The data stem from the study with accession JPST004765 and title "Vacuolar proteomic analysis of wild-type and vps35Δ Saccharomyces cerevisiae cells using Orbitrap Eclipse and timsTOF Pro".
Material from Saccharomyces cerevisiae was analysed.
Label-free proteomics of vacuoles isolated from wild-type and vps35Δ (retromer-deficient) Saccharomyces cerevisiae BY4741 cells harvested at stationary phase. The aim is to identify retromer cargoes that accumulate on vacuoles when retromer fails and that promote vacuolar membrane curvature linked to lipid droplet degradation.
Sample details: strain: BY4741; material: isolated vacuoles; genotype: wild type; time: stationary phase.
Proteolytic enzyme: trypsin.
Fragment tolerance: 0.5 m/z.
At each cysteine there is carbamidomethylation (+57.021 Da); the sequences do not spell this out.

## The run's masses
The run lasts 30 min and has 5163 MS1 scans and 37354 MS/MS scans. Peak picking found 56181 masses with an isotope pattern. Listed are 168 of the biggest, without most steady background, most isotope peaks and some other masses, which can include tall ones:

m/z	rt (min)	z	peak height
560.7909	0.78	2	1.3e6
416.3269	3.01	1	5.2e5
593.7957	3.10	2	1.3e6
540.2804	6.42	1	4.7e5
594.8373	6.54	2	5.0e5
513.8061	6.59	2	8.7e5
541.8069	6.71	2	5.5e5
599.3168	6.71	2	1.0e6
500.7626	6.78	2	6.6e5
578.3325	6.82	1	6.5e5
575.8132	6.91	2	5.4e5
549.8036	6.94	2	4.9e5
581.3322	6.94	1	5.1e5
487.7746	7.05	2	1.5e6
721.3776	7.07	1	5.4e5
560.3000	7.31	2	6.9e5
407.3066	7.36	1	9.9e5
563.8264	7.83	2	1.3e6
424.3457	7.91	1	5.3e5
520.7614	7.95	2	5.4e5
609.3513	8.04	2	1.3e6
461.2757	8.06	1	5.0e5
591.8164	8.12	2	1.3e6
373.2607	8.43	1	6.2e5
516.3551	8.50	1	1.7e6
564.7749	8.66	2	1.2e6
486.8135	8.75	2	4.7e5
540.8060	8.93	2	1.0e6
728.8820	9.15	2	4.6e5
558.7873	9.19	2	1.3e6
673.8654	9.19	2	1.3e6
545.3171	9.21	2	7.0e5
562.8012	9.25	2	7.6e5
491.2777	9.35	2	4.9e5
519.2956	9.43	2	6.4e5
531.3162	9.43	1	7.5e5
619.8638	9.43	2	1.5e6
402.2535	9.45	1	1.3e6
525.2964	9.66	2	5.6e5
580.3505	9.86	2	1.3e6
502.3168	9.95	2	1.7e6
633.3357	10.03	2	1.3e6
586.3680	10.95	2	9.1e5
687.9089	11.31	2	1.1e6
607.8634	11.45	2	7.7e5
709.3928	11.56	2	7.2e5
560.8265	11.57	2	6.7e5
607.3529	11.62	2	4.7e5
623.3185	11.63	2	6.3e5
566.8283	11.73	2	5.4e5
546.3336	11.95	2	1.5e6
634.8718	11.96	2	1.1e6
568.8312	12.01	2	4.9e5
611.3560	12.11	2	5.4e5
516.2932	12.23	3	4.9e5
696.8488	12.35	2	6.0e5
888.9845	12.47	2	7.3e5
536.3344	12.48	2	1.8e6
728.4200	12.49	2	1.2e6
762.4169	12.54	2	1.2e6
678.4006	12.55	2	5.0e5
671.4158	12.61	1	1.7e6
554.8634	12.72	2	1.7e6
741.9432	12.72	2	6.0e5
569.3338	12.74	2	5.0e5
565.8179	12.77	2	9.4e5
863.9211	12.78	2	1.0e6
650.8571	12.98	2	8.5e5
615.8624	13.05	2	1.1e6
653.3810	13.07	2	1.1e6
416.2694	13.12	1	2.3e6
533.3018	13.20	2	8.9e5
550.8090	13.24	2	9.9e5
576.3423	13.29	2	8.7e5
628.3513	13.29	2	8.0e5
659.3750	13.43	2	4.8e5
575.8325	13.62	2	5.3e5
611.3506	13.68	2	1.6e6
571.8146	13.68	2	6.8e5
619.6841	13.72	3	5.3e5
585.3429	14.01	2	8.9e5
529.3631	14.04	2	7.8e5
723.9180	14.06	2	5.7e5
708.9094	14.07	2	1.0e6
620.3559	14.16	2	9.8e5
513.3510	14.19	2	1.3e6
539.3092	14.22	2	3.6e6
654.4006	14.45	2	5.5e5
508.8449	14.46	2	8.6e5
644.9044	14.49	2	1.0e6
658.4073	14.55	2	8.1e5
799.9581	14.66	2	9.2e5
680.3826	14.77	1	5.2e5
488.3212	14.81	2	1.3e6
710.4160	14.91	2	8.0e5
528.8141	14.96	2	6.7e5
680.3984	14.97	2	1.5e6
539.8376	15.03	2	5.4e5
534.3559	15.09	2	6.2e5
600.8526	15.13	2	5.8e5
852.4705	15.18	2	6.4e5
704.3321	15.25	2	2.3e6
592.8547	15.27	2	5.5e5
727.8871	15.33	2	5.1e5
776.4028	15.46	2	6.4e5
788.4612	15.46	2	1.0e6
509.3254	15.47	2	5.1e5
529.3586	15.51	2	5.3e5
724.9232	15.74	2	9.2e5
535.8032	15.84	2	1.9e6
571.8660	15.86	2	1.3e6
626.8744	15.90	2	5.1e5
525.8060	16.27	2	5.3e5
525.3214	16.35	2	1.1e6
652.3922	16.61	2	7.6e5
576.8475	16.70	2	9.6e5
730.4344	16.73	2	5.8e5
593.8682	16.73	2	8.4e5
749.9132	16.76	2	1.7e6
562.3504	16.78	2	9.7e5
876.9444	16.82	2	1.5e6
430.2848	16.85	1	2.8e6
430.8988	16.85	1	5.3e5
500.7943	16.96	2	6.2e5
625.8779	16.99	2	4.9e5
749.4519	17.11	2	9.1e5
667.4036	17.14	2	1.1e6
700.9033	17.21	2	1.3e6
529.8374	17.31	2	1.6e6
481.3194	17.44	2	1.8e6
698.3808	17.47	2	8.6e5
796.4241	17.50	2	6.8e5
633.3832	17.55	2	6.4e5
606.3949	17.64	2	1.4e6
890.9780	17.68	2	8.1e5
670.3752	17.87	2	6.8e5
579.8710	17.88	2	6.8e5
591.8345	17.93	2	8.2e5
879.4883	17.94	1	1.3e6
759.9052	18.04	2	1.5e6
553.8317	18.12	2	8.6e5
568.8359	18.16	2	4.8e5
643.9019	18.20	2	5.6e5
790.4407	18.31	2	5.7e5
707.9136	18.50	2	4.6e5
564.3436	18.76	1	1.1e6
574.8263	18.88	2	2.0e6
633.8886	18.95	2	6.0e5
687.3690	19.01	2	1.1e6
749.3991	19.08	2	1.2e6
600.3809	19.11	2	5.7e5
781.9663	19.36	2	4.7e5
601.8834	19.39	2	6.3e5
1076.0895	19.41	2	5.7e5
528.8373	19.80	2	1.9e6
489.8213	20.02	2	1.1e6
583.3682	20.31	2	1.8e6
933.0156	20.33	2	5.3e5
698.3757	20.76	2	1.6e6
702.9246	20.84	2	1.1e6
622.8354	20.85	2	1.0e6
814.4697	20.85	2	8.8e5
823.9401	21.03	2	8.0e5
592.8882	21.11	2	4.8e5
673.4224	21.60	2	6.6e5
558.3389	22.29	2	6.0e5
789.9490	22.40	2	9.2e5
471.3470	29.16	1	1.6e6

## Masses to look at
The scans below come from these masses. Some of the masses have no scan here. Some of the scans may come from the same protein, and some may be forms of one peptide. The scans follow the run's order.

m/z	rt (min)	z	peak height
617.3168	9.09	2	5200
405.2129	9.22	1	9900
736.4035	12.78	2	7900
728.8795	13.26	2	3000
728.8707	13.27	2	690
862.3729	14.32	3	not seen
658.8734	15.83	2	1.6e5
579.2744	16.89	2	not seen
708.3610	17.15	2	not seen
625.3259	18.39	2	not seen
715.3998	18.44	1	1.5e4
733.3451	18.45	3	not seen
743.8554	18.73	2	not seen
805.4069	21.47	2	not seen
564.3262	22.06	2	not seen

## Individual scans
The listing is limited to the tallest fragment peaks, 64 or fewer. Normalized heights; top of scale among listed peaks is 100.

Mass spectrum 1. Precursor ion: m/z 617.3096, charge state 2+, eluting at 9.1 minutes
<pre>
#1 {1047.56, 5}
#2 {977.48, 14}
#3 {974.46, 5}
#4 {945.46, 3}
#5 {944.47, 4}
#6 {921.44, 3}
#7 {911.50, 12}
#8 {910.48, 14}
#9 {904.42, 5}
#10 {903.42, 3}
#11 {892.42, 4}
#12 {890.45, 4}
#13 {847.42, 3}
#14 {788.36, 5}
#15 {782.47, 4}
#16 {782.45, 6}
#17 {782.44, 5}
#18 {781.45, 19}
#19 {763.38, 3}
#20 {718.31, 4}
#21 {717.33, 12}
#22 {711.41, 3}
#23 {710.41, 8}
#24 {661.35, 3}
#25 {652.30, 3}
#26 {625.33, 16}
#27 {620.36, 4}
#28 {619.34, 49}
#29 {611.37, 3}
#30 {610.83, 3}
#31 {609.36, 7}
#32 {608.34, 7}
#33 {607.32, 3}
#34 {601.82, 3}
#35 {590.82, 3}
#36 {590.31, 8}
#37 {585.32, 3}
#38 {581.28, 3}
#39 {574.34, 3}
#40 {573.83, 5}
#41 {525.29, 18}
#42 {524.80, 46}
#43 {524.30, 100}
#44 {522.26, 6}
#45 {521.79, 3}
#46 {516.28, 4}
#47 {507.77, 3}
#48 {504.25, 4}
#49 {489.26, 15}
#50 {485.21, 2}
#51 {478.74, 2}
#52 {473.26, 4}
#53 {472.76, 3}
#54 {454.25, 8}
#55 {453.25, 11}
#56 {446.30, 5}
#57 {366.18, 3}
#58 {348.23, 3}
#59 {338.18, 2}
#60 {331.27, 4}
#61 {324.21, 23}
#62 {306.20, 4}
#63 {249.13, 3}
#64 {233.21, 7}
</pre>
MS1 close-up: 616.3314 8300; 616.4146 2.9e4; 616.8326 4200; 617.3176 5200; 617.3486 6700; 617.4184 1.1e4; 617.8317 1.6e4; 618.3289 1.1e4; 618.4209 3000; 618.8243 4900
Peak annotations: 306.20 b3-H2O | 324.21 b3 | 331.27 y3 | 446.30 y4 | 453.25 b4 | 524.30 b5 | 573.83 y10^2 | 607.32 b6-H2O | 625.33 b6 | 710.41 y6 | 711.41 y6+i | 763.38 y7-H2O | 781.45 y7 | 782.44 y7+i | 788.36 b7 | 892.42 y8-H2O | 903.42 b8 | 910.48 y8 | 974.46 b9 | 1047.56 y9
Leading candidate: SVHEATYDAIK
Posterior probability: 0.99

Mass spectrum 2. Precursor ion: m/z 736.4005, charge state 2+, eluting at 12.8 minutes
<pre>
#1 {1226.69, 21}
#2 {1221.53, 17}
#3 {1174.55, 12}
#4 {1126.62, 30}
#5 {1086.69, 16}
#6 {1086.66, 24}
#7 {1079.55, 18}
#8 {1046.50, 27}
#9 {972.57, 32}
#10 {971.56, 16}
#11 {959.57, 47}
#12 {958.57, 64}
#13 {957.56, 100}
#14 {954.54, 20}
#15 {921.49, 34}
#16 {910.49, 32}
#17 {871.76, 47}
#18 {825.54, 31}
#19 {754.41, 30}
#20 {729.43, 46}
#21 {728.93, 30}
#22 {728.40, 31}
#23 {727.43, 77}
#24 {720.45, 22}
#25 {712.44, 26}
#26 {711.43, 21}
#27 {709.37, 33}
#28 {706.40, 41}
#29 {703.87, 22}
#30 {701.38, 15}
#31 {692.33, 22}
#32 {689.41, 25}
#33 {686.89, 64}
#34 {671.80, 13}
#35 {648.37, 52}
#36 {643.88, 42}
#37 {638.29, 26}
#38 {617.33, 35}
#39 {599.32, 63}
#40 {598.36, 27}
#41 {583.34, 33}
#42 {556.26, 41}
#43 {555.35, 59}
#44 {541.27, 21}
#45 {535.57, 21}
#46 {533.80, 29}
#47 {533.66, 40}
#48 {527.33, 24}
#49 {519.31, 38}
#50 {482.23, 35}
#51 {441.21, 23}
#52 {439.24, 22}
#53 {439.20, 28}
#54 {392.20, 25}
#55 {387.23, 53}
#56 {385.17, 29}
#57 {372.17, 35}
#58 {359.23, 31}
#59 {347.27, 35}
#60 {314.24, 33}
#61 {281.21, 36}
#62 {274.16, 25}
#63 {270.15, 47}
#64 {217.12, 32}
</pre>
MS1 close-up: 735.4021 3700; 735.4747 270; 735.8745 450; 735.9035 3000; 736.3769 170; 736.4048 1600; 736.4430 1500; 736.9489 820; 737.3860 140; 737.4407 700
Peak annotations: 217.12 b2 | 270.15 b3-H2O | 347.27 y3 | 359.23 a4 | 387.23 b4 | 648.37 y6 | 711.43 b7 | 727.43 precursor-H2O^2 | 921.49 b9-H2O | 957.56 y9 | 958.57 y9+i | 1226.69 b12
Leading candidate: DTAVKPVIDDATVK
Posterior probability: 0.99

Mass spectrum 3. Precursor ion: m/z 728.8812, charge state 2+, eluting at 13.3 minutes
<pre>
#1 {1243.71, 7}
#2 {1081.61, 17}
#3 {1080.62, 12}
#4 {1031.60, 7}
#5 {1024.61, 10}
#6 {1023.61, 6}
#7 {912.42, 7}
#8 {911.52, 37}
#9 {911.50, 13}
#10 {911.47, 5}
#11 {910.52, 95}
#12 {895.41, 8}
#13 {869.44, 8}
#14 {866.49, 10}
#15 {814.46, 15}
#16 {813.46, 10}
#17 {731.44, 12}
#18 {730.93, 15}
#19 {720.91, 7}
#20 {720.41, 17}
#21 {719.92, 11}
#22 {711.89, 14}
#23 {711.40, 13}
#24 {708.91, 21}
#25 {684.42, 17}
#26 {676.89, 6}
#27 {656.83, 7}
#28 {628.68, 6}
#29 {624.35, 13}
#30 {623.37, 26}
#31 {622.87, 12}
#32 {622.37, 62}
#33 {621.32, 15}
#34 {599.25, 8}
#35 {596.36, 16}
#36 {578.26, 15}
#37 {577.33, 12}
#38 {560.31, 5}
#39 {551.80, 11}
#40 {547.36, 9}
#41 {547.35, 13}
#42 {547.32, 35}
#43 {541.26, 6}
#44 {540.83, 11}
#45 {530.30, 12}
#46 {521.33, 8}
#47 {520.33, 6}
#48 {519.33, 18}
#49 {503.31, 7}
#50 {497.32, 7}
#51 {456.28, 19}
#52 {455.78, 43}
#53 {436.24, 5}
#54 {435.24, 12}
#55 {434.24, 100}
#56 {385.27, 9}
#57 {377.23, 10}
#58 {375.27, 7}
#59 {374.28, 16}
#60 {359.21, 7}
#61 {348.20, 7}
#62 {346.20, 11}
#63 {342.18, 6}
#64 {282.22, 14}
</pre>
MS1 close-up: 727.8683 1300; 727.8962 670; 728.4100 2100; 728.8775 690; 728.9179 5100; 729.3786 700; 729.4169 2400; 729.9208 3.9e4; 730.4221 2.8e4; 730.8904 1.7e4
Peak annotations: 359.21 b3-H2O | 375.27 y3 | 377.23 b3 | 434.24 b4 | 435.24 b4+i | 455.78 y8^2 or b8^2 | 503.31 y9-H2O^2 | 519.33 a5 | 530.30 b5-NH3 or y5-NH3 | 540.83 y10^2 | 547.32 y5 or b5 | 622.37 y11^2 | 684.42 y6 | 719.92 precursor-H2O^2 | 813.46 y7 | 910.52 y8 | 911.47 y8+i | 1023.61 y9 | 1080.62 y10 | 1243.71 y11
Leading candidate: NVYGIPEHATSLR
Posterior probability: 0.99

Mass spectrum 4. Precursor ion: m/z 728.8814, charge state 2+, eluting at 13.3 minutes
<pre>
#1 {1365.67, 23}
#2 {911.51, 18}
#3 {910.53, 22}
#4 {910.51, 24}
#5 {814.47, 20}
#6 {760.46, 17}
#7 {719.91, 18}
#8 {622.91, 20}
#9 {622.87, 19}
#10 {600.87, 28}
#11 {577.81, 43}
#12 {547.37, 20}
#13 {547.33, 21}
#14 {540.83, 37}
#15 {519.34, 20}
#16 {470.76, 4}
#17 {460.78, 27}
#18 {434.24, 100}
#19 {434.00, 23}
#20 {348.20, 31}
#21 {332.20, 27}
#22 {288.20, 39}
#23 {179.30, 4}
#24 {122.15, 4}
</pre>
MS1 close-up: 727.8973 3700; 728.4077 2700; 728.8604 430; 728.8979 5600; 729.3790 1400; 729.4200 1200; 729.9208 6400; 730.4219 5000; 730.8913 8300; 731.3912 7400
Peak annotations: 288.20 y2 | 434.24 b4 | 519.34 a5 | 540.83 y10^2 | 547.33 b5 or y5 | 719.91 precursor-H2O^2 | 910.51 y8 or b8
Leading candidate: NVYGIPEHATSLR
Posterior probability: 0.75
Runners-up: other (confidence 0.25)

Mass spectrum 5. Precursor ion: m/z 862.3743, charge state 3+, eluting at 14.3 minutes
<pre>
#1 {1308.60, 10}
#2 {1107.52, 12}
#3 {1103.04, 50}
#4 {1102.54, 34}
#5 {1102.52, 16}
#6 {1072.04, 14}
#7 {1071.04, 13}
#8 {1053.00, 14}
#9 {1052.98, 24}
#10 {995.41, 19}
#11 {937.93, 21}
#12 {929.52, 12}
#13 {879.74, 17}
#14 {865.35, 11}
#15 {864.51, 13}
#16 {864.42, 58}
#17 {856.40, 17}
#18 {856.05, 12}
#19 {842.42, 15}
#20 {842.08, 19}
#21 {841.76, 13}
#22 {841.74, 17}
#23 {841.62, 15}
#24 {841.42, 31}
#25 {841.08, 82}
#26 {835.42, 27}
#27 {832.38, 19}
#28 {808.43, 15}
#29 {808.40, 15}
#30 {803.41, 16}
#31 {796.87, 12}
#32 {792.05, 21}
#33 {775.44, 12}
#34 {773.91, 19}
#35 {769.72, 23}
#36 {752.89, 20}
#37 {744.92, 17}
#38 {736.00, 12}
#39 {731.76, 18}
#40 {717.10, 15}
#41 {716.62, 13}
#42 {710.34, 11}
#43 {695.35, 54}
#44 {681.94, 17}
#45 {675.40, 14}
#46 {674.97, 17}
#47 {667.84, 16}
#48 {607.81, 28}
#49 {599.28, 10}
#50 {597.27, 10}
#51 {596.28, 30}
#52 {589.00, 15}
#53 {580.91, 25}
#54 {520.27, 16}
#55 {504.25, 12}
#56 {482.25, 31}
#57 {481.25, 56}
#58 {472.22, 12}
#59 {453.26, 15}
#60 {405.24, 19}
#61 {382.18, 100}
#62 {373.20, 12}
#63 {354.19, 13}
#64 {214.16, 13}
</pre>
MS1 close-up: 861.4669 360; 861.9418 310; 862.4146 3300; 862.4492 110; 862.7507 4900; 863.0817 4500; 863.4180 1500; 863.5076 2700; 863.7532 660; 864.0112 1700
Peak annotations: 354.19 a3 | 382.18 b3 | 405.24 y3 | 453.26 a4 | 481.25 b4 | 520.27 y4 | 596.28 b5 | 597.27 b5+i | 667.84 b12^2 | 695.35 b6 | 796.87 y14^2 | 808.40 b7 | 832.38 y15^2 | 835.42 y7 | 856.40 precursor-H2O^3 | 995.41 y18^2 | 1052.98 y19^2 | 1102.54 y20^2 | 1308.60 y12
Leading candidate: M(ox)AYVDVINAHM(ox)GADDDTTLDEEK
Posterior probability: 0.99

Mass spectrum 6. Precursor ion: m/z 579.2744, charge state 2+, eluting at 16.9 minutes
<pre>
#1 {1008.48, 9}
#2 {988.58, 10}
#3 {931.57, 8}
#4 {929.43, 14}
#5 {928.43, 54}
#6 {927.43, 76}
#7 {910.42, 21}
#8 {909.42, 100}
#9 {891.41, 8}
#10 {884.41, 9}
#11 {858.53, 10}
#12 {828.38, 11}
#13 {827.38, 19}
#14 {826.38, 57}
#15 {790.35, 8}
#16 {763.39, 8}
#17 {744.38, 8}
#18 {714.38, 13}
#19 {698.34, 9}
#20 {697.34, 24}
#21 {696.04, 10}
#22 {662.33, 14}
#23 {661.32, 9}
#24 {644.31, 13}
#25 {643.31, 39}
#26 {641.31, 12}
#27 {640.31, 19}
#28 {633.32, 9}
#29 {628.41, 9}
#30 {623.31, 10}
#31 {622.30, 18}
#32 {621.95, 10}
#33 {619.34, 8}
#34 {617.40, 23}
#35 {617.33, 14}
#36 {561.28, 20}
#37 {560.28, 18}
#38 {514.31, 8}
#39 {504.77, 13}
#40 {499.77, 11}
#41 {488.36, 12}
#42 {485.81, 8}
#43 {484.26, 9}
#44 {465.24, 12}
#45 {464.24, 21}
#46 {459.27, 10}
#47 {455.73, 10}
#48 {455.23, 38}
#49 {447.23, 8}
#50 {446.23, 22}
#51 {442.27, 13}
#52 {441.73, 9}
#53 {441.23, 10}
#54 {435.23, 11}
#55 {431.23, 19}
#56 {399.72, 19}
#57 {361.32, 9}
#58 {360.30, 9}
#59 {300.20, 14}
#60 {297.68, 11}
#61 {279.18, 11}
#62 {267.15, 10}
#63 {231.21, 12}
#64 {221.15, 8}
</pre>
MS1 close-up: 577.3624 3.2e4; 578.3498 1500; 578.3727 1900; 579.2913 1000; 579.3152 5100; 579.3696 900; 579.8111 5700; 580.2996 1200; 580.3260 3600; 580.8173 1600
Peak annotations: 231.21 y2 | 267.15 b2 | 622.30 b5-H2O | 623.31 b5-H2O+i | 640.31 b5 | 697.34 b6 | 698.34 b6+i | 826.38 b7 | 827.38 b7+i | 891.41 y8 | 909.42 b8-H2O | 910.42 b8-H2O+i | 927.43 b8 | 928.43 b8+i | 1008.48 b9-H2O
Leading candidate: EHPEFGETVL
Posterior probability: 0.99

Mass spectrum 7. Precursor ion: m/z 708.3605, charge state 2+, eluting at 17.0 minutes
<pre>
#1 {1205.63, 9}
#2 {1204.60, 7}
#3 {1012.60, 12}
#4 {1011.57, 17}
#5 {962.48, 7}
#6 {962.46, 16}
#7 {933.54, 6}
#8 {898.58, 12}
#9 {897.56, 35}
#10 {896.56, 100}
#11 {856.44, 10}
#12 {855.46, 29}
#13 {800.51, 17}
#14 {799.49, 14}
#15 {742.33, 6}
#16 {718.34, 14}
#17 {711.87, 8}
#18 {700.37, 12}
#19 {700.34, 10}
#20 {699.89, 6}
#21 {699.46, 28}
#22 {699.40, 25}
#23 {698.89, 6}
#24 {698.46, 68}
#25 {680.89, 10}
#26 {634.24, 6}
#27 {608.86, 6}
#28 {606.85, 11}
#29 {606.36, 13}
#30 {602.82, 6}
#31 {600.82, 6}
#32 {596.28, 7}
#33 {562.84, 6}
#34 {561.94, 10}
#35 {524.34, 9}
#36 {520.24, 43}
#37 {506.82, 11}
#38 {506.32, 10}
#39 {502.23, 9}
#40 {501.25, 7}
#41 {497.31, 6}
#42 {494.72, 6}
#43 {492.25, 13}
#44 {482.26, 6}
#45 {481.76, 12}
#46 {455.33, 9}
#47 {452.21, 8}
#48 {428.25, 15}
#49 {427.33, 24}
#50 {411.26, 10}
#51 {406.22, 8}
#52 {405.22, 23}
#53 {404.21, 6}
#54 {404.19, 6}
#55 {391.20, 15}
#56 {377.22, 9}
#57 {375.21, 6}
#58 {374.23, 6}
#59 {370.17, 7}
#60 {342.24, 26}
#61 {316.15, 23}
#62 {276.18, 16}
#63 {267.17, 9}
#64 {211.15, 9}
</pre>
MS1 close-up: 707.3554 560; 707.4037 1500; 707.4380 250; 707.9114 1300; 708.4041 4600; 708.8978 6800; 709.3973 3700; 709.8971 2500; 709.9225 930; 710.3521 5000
Peak annotations: 276.18 b3 | 342.24 y3-NH3 | 377.22 a4 | 405.22 b4 | 406.22 b4+i | 455.33 y4-NH3 | 492.25 a5 | 497.31 y9-H2O^2 | 502.23 b5-H2O | 506.32 y9^2 | 520.24 b5 | 561.94 y10-H2O^2 | 606.36 y11^2 | 698.46 y6 | 718.34 b7 | 799.49 y7 | 896.56 y8 | 897.56 y8+i | 1011.57 y9 | 1012.60 y9+i
Leading candidate: GFAEDPTPELIAR
Posterior probability: 0.99

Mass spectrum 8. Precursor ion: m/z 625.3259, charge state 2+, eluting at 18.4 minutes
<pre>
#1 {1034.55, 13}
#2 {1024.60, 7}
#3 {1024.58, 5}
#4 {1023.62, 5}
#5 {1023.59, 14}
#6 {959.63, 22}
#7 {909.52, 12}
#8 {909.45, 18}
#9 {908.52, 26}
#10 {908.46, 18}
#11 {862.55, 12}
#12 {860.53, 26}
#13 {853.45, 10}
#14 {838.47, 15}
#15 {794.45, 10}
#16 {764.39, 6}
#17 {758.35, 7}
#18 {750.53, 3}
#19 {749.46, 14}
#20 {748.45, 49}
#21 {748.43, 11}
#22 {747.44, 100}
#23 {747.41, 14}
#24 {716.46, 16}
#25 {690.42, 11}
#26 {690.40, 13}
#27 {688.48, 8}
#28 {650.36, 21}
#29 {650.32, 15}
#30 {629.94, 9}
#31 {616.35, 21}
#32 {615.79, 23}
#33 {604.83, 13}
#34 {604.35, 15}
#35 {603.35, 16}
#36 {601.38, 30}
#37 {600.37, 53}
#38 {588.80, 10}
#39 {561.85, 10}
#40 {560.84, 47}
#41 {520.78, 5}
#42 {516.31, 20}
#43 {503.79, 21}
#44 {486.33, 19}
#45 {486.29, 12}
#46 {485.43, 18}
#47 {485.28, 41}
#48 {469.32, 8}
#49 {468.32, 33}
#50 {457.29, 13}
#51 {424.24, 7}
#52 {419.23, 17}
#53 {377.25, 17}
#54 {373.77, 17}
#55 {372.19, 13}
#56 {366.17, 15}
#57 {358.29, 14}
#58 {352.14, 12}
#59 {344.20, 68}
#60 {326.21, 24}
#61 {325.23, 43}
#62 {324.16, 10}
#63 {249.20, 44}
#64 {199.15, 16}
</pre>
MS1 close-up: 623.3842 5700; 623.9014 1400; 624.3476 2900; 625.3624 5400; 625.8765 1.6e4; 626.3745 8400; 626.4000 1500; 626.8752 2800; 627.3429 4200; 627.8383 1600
Peak annotations: 199.15 a2 | 372.19 b3-H2O | 468.32 y4-H2O | 485.28 b4-H2O | 486.33 y4 | 560.84 y9^2 | 600.37 y5 | 616.35 precursor-H2O^2 | 650.36 b5 | 747.44 y6 | 748.43 y6+i | 764.39 b6 | 860.53 y7 | 1023.59 y8
Leading candidate: EPYLFNEPLK
Posterior probability: 0.99

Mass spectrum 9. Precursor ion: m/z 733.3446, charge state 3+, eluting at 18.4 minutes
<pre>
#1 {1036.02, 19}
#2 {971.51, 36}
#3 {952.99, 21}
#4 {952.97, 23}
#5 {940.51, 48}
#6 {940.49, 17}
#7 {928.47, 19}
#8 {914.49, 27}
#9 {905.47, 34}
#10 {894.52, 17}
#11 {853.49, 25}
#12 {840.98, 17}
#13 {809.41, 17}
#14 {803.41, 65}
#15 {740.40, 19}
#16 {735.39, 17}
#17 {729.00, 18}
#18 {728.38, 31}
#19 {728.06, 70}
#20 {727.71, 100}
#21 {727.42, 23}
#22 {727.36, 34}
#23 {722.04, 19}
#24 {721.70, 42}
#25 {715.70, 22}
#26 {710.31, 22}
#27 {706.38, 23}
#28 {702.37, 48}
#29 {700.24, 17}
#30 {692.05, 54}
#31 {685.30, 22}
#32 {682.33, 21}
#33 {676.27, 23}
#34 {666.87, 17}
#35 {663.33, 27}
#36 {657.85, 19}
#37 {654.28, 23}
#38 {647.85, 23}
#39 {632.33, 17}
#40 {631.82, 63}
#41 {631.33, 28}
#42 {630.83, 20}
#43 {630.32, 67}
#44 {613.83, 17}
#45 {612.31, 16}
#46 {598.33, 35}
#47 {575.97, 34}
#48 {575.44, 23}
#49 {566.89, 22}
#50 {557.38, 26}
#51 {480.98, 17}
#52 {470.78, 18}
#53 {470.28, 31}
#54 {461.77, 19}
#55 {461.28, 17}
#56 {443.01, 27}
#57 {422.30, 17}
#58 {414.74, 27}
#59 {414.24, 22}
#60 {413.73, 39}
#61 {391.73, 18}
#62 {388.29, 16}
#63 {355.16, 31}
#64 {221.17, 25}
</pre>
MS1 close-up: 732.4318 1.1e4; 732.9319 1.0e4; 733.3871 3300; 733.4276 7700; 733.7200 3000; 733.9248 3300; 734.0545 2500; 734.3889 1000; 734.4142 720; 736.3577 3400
Peak annotations: 221.17 y3^2 | 413.73 b7^2 | 470.28 b8^2 | 630.32 y10^2 | 647.85 b11^2 or y16^3 | 702.37 y5 | 710.31 b6-NH3 | 727.36 b6 | 727.71 precursor-H2O^3 | 803.41 y6 | 809.41 b7-NH3 | 952.97 b16^2
Leading candidate: QENFAHVLPEETTFNM(ox)FK
Posterior probability: 0.90

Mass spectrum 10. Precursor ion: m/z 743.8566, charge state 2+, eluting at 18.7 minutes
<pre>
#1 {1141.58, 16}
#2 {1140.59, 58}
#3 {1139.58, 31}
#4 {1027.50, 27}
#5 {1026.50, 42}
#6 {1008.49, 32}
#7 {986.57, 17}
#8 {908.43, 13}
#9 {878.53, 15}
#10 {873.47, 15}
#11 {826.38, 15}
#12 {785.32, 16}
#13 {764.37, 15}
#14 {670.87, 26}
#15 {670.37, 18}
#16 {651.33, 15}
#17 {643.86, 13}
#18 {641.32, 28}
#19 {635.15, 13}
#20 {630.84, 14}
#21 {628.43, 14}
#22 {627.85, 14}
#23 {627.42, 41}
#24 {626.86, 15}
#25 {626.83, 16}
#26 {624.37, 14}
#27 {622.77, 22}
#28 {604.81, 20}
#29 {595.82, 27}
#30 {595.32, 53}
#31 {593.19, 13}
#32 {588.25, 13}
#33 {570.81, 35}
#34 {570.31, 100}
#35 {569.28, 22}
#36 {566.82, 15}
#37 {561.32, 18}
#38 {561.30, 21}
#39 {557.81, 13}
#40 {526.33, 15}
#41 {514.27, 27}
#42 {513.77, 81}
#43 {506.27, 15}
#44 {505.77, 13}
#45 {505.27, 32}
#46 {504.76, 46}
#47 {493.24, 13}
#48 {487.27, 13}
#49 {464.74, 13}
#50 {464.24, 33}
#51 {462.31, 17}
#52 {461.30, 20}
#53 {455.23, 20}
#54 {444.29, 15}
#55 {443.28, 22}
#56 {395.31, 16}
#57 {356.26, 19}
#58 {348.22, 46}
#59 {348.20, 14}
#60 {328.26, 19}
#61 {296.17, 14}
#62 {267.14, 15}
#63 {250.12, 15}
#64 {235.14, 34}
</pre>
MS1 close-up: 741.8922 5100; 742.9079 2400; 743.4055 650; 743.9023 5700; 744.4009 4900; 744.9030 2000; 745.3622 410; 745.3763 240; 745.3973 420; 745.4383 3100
Against scan 6, this peptide measures about 329.16 Da heavier. The peaks in common include that scan's b2 and b7. Moved by the same mass: scan 6's b6 to 1026.50 (b9 here).
Peak annotations: 235.14 y2 | 267.14 b2 | 348.22 y3 | 443.28 y4-H2O | 461.30 y4 | 464.24 b8^2 | 493.24 b4 | 513.77 b9^2 | 570.31 b10^2 | 670.37 b12^2 or y12-H2O^2 | 826.38 b7 | 1008.49 b9-H2O | 1026.50 b9 | 1027.50 b9+i | 1139.58 b10
Leading candidate: EHPEFGETVLLSE
Posterior probability: 0.99

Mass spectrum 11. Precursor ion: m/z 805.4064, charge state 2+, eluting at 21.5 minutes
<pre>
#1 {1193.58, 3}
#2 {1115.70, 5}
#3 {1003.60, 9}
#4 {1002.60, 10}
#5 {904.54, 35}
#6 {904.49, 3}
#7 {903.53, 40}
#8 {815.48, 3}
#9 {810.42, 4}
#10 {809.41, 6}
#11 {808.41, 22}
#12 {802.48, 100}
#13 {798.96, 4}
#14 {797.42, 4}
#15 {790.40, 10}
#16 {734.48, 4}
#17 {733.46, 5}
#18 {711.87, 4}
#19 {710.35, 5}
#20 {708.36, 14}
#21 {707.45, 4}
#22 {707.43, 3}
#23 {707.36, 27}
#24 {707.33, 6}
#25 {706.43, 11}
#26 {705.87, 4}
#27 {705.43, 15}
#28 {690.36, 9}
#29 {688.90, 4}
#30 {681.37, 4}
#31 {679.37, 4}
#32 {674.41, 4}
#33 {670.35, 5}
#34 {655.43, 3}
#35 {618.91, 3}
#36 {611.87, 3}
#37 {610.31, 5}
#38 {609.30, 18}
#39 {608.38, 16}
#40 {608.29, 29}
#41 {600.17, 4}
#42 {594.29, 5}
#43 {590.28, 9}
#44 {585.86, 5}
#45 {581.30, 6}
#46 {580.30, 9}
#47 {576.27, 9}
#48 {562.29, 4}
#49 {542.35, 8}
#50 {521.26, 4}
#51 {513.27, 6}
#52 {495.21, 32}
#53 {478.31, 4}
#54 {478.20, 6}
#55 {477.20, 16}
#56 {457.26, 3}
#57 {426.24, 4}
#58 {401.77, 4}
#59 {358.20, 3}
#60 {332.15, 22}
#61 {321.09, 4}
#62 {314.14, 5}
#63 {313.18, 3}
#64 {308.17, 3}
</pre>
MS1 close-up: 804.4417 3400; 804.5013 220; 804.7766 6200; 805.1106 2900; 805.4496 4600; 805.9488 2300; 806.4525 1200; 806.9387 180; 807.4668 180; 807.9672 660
Peak annotations: 314.14 b3-H2O | 332.15 b3 | 401.77 y7^2 | 477.20 b4-H2O | 495.21 b4 | 580.30 a5 | 590.28 b5-H2O | 608.29 b5 or y5 | 679.37 a6 | 690.36 b6-NH3 | 705.43 y6 | 707.36 b6 | 790.40 b7-H2O | 802.48 y7 | 808.41 b7 | 809.41 b7+i | 903.53 y8 | 904.49 y8+i | 1002.60 y9 | 1115.70 y10
Leading candidate: DESYLVTPPPLHIE
Posterior probability: 0.99

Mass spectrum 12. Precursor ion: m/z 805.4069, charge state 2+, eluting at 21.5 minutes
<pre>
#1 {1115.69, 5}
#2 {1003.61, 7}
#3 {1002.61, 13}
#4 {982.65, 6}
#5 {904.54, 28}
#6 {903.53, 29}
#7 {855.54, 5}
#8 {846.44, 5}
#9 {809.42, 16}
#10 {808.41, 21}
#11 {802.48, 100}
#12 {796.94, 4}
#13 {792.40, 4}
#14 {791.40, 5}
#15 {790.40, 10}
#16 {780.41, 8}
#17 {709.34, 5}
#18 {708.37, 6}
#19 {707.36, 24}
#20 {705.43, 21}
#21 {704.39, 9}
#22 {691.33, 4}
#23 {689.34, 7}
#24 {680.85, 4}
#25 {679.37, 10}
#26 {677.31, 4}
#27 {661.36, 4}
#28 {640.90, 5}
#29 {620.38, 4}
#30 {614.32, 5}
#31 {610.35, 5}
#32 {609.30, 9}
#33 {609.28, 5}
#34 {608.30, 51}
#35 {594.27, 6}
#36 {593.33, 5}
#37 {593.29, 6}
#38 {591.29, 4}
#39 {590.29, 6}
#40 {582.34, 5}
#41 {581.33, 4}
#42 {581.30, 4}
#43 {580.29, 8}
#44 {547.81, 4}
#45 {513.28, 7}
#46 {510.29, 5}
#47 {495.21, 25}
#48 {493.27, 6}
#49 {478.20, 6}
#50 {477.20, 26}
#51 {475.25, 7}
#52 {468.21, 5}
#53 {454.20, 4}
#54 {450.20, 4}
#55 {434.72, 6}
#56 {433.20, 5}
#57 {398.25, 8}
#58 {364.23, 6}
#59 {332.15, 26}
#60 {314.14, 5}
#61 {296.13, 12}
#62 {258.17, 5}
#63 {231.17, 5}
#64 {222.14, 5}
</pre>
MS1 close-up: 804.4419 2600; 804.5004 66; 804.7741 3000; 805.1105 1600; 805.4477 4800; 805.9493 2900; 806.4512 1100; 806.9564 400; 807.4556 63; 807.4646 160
The same precursor as scan 11 and at about the same time. Recurring here: scan 11's b4, b6, b7, y6, y7, y8, y9 and y10.
Peak annotations: 314.14 b3-H2O | 332.15 b3 | 398.25 y3 | 477.20 b4-H2O | 493.27 y4-H2O | 495.21 b4 | 580.29 a5 | 608.30 b5 or y5 | 679.37 a6 | 689.34 b6-H2O | 705.43 y6 | 707.36 b6 | 708.37 b6+i | 780.41 a7 | 790.40 b7-H2O | 791.40 b7-H2O+i | 802.48 y7 | 808.41 b7 | 903.53 y8 | 1002.61 y9 | 1003.61 y9+i | 1115.69 y10
Leading candidate: DESYLVTPPPLHIE
Posterior probability: 0.99

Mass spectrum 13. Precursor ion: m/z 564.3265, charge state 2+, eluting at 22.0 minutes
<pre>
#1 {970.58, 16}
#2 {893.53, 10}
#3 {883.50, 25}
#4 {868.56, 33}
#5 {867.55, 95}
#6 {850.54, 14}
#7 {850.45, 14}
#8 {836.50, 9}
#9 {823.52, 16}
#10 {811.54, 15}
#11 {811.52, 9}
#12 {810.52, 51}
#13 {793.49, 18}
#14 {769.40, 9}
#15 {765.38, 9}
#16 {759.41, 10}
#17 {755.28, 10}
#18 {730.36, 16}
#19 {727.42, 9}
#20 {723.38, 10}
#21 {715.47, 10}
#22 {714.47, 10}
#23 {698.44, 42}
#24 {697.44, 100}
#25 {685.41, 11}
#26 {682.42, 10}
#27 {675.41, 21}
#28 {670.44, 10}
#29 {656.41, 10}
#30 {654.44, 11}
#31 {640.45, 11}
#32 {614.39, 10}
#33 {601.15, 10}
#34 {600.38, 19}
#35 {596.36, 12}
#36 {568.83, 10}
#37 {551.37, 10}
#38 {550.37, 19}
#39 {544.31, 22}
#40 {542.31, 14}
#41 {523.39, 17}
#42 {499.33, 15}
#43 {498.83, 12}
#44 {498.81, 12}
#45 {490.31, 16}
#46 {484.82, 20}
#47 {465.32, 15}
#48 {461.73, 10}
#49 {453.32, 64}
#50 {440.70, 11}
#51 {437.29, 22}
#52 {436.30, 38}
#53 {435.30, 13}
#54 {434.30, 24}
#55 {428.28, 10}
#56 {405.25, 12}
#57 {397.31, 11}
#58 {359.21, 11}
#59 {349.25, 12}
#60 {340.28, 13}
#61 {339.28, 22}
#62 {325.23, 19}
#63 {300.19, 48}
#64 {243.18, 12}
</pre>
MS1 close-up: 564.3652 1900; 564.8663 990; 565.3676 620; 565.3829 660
Peak annotations: 243.18 y2-H2O | 300.19 y3-H2O | 339.28 b3 | 436.30 b4-NH3 | 453.32 b4 | 550.37 b5 | 675.41 y6 | 697.44 b6 | 698.44 b6+i | 793.49 b7-NH3 | 810.52 b7 | 811.52 b7+i | 850.54 b8-NH3 | 867.55 b8 | 868.56 b8+i
Leading candidate: KPLNPFLGEL
Posterior probability: 0.99

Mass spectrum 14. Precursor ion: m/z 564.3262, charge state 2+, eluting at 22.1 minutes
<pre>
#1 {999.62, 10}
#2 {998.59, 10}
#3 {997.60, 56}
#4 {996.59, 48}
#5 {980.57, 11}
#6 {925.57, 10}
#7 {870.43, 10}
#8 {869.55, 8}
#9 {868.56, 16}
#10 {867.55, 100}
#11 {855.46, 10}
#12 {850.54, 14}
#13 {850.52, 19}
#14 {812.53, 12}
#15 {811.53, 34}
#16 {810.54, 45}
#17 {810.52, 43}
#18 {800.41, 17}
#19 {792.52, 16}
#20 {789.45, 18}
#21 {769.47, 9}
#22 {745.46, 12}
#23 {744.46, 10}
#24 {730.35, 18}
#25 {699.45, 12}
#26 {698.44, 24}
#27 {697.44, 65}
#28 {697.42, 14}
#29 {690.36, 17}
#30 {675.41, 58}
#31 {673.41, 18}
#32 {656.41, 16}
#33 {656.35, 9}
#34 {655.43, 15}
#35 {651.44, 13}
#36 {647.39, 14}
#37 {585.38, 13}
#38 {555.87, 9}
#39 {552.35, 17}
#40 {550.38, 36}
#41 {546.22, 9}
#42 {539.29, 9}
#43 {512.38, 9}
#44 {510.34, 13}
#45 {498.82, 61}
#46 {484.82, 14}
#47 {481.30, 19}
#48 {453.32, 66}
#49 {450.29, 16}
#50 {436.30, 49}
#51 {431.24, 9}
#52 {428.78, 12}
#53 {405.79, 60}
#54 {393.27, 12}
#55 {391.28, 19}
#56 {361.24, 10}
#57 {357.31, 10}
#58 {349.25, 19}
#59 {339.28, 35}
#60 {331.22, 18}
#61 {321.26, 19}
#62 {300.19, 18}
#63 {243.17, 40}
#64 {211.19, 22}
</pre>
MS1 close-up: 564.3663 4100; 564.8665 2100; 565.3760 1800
Same precursor as scan 13 and at about the same time. The peaks in common include that scan's b3, b4, b5, b6, b7, b8 and y6.
Peak annotations: 243.17 y2-H2O | 300.19 y3-H2O | 321.26 b3-H2O | 339.28 b3 | 405.79 b7^2 | 431.24 y4 | 436.30 b4-NH3 | 453.32 b4 | 498.82 b9^2 | 550.38 b5 | 675.41 y6 | 697.44 b6 | 698.44 b6+i | 789.45 y7 | 792.52 b7-H2O | 810.54 b7 | 850.52 b8-NH3 | 867.55 b8 | 868.56 b8+i | 996.59 b9 | 999.62 y9
Leading candidate: KPLNPFLGEL
Posterior probability: 0.99

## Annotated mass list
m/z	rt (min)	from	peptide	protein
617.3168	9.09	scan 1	SVHEATYDAIK	ROT2
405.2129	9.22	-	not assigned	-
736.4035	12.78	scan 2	DTAVKPVIDDATVK	SHE10
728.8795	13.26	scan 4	NVYGIPEHATSLR (uncertain)	ROT2, if the peptide is right
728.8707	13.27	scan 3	NVYGIPEHATSLR	ROT2
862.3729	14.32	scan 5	M(ox)AYVDVINAHM(ox)GADDDTTLDEEK	SHE10
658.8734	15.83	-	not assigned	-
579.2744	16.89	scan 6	EHPEFGETVL	KES1 (or a close relative)
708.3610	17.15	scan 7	GFAEDPTPELIAR	ROT2
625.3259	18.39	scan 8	EPYLFNEPLK	ROT2
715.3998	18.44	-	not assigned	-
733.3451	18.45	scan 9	QENFAHVLPEETTFNM(ox)FK	ROT2
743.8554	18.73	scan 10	EHPEFGETVLLSE	KES1 (or a close relative)
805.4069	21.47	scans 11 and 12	DESYLVTPPPLHIE	KES1
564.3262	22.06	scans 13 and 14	KPLNPFLGEL	KES1

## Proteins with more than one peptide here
- Scans 1, 3, 7, 8 and 9: 5 peptides of Glucosidase 2 subunit alpha (ROT2, P38138). These scans cover residues 224-241, 270-282, 573-583, 646-658 and 681-690 of its 954 residues. Scan 4 may belong here too.
- Scans 2 and 5: 2 peptides of Outer spore wall assembly protein SHE10 (SHE10, P53075). These scans cover residues 73-86 and 433-455 of its 577 residues.
- Scans 6, 10, 11, 12, 13 and 14: 4 peptides of Oxysterol-binding protein homolog 4 (KES1, P35844). These scans cover residues 109-118, 127-139 and 191-204 of its 434 residues. 2 of the peptides could also come from a close relative.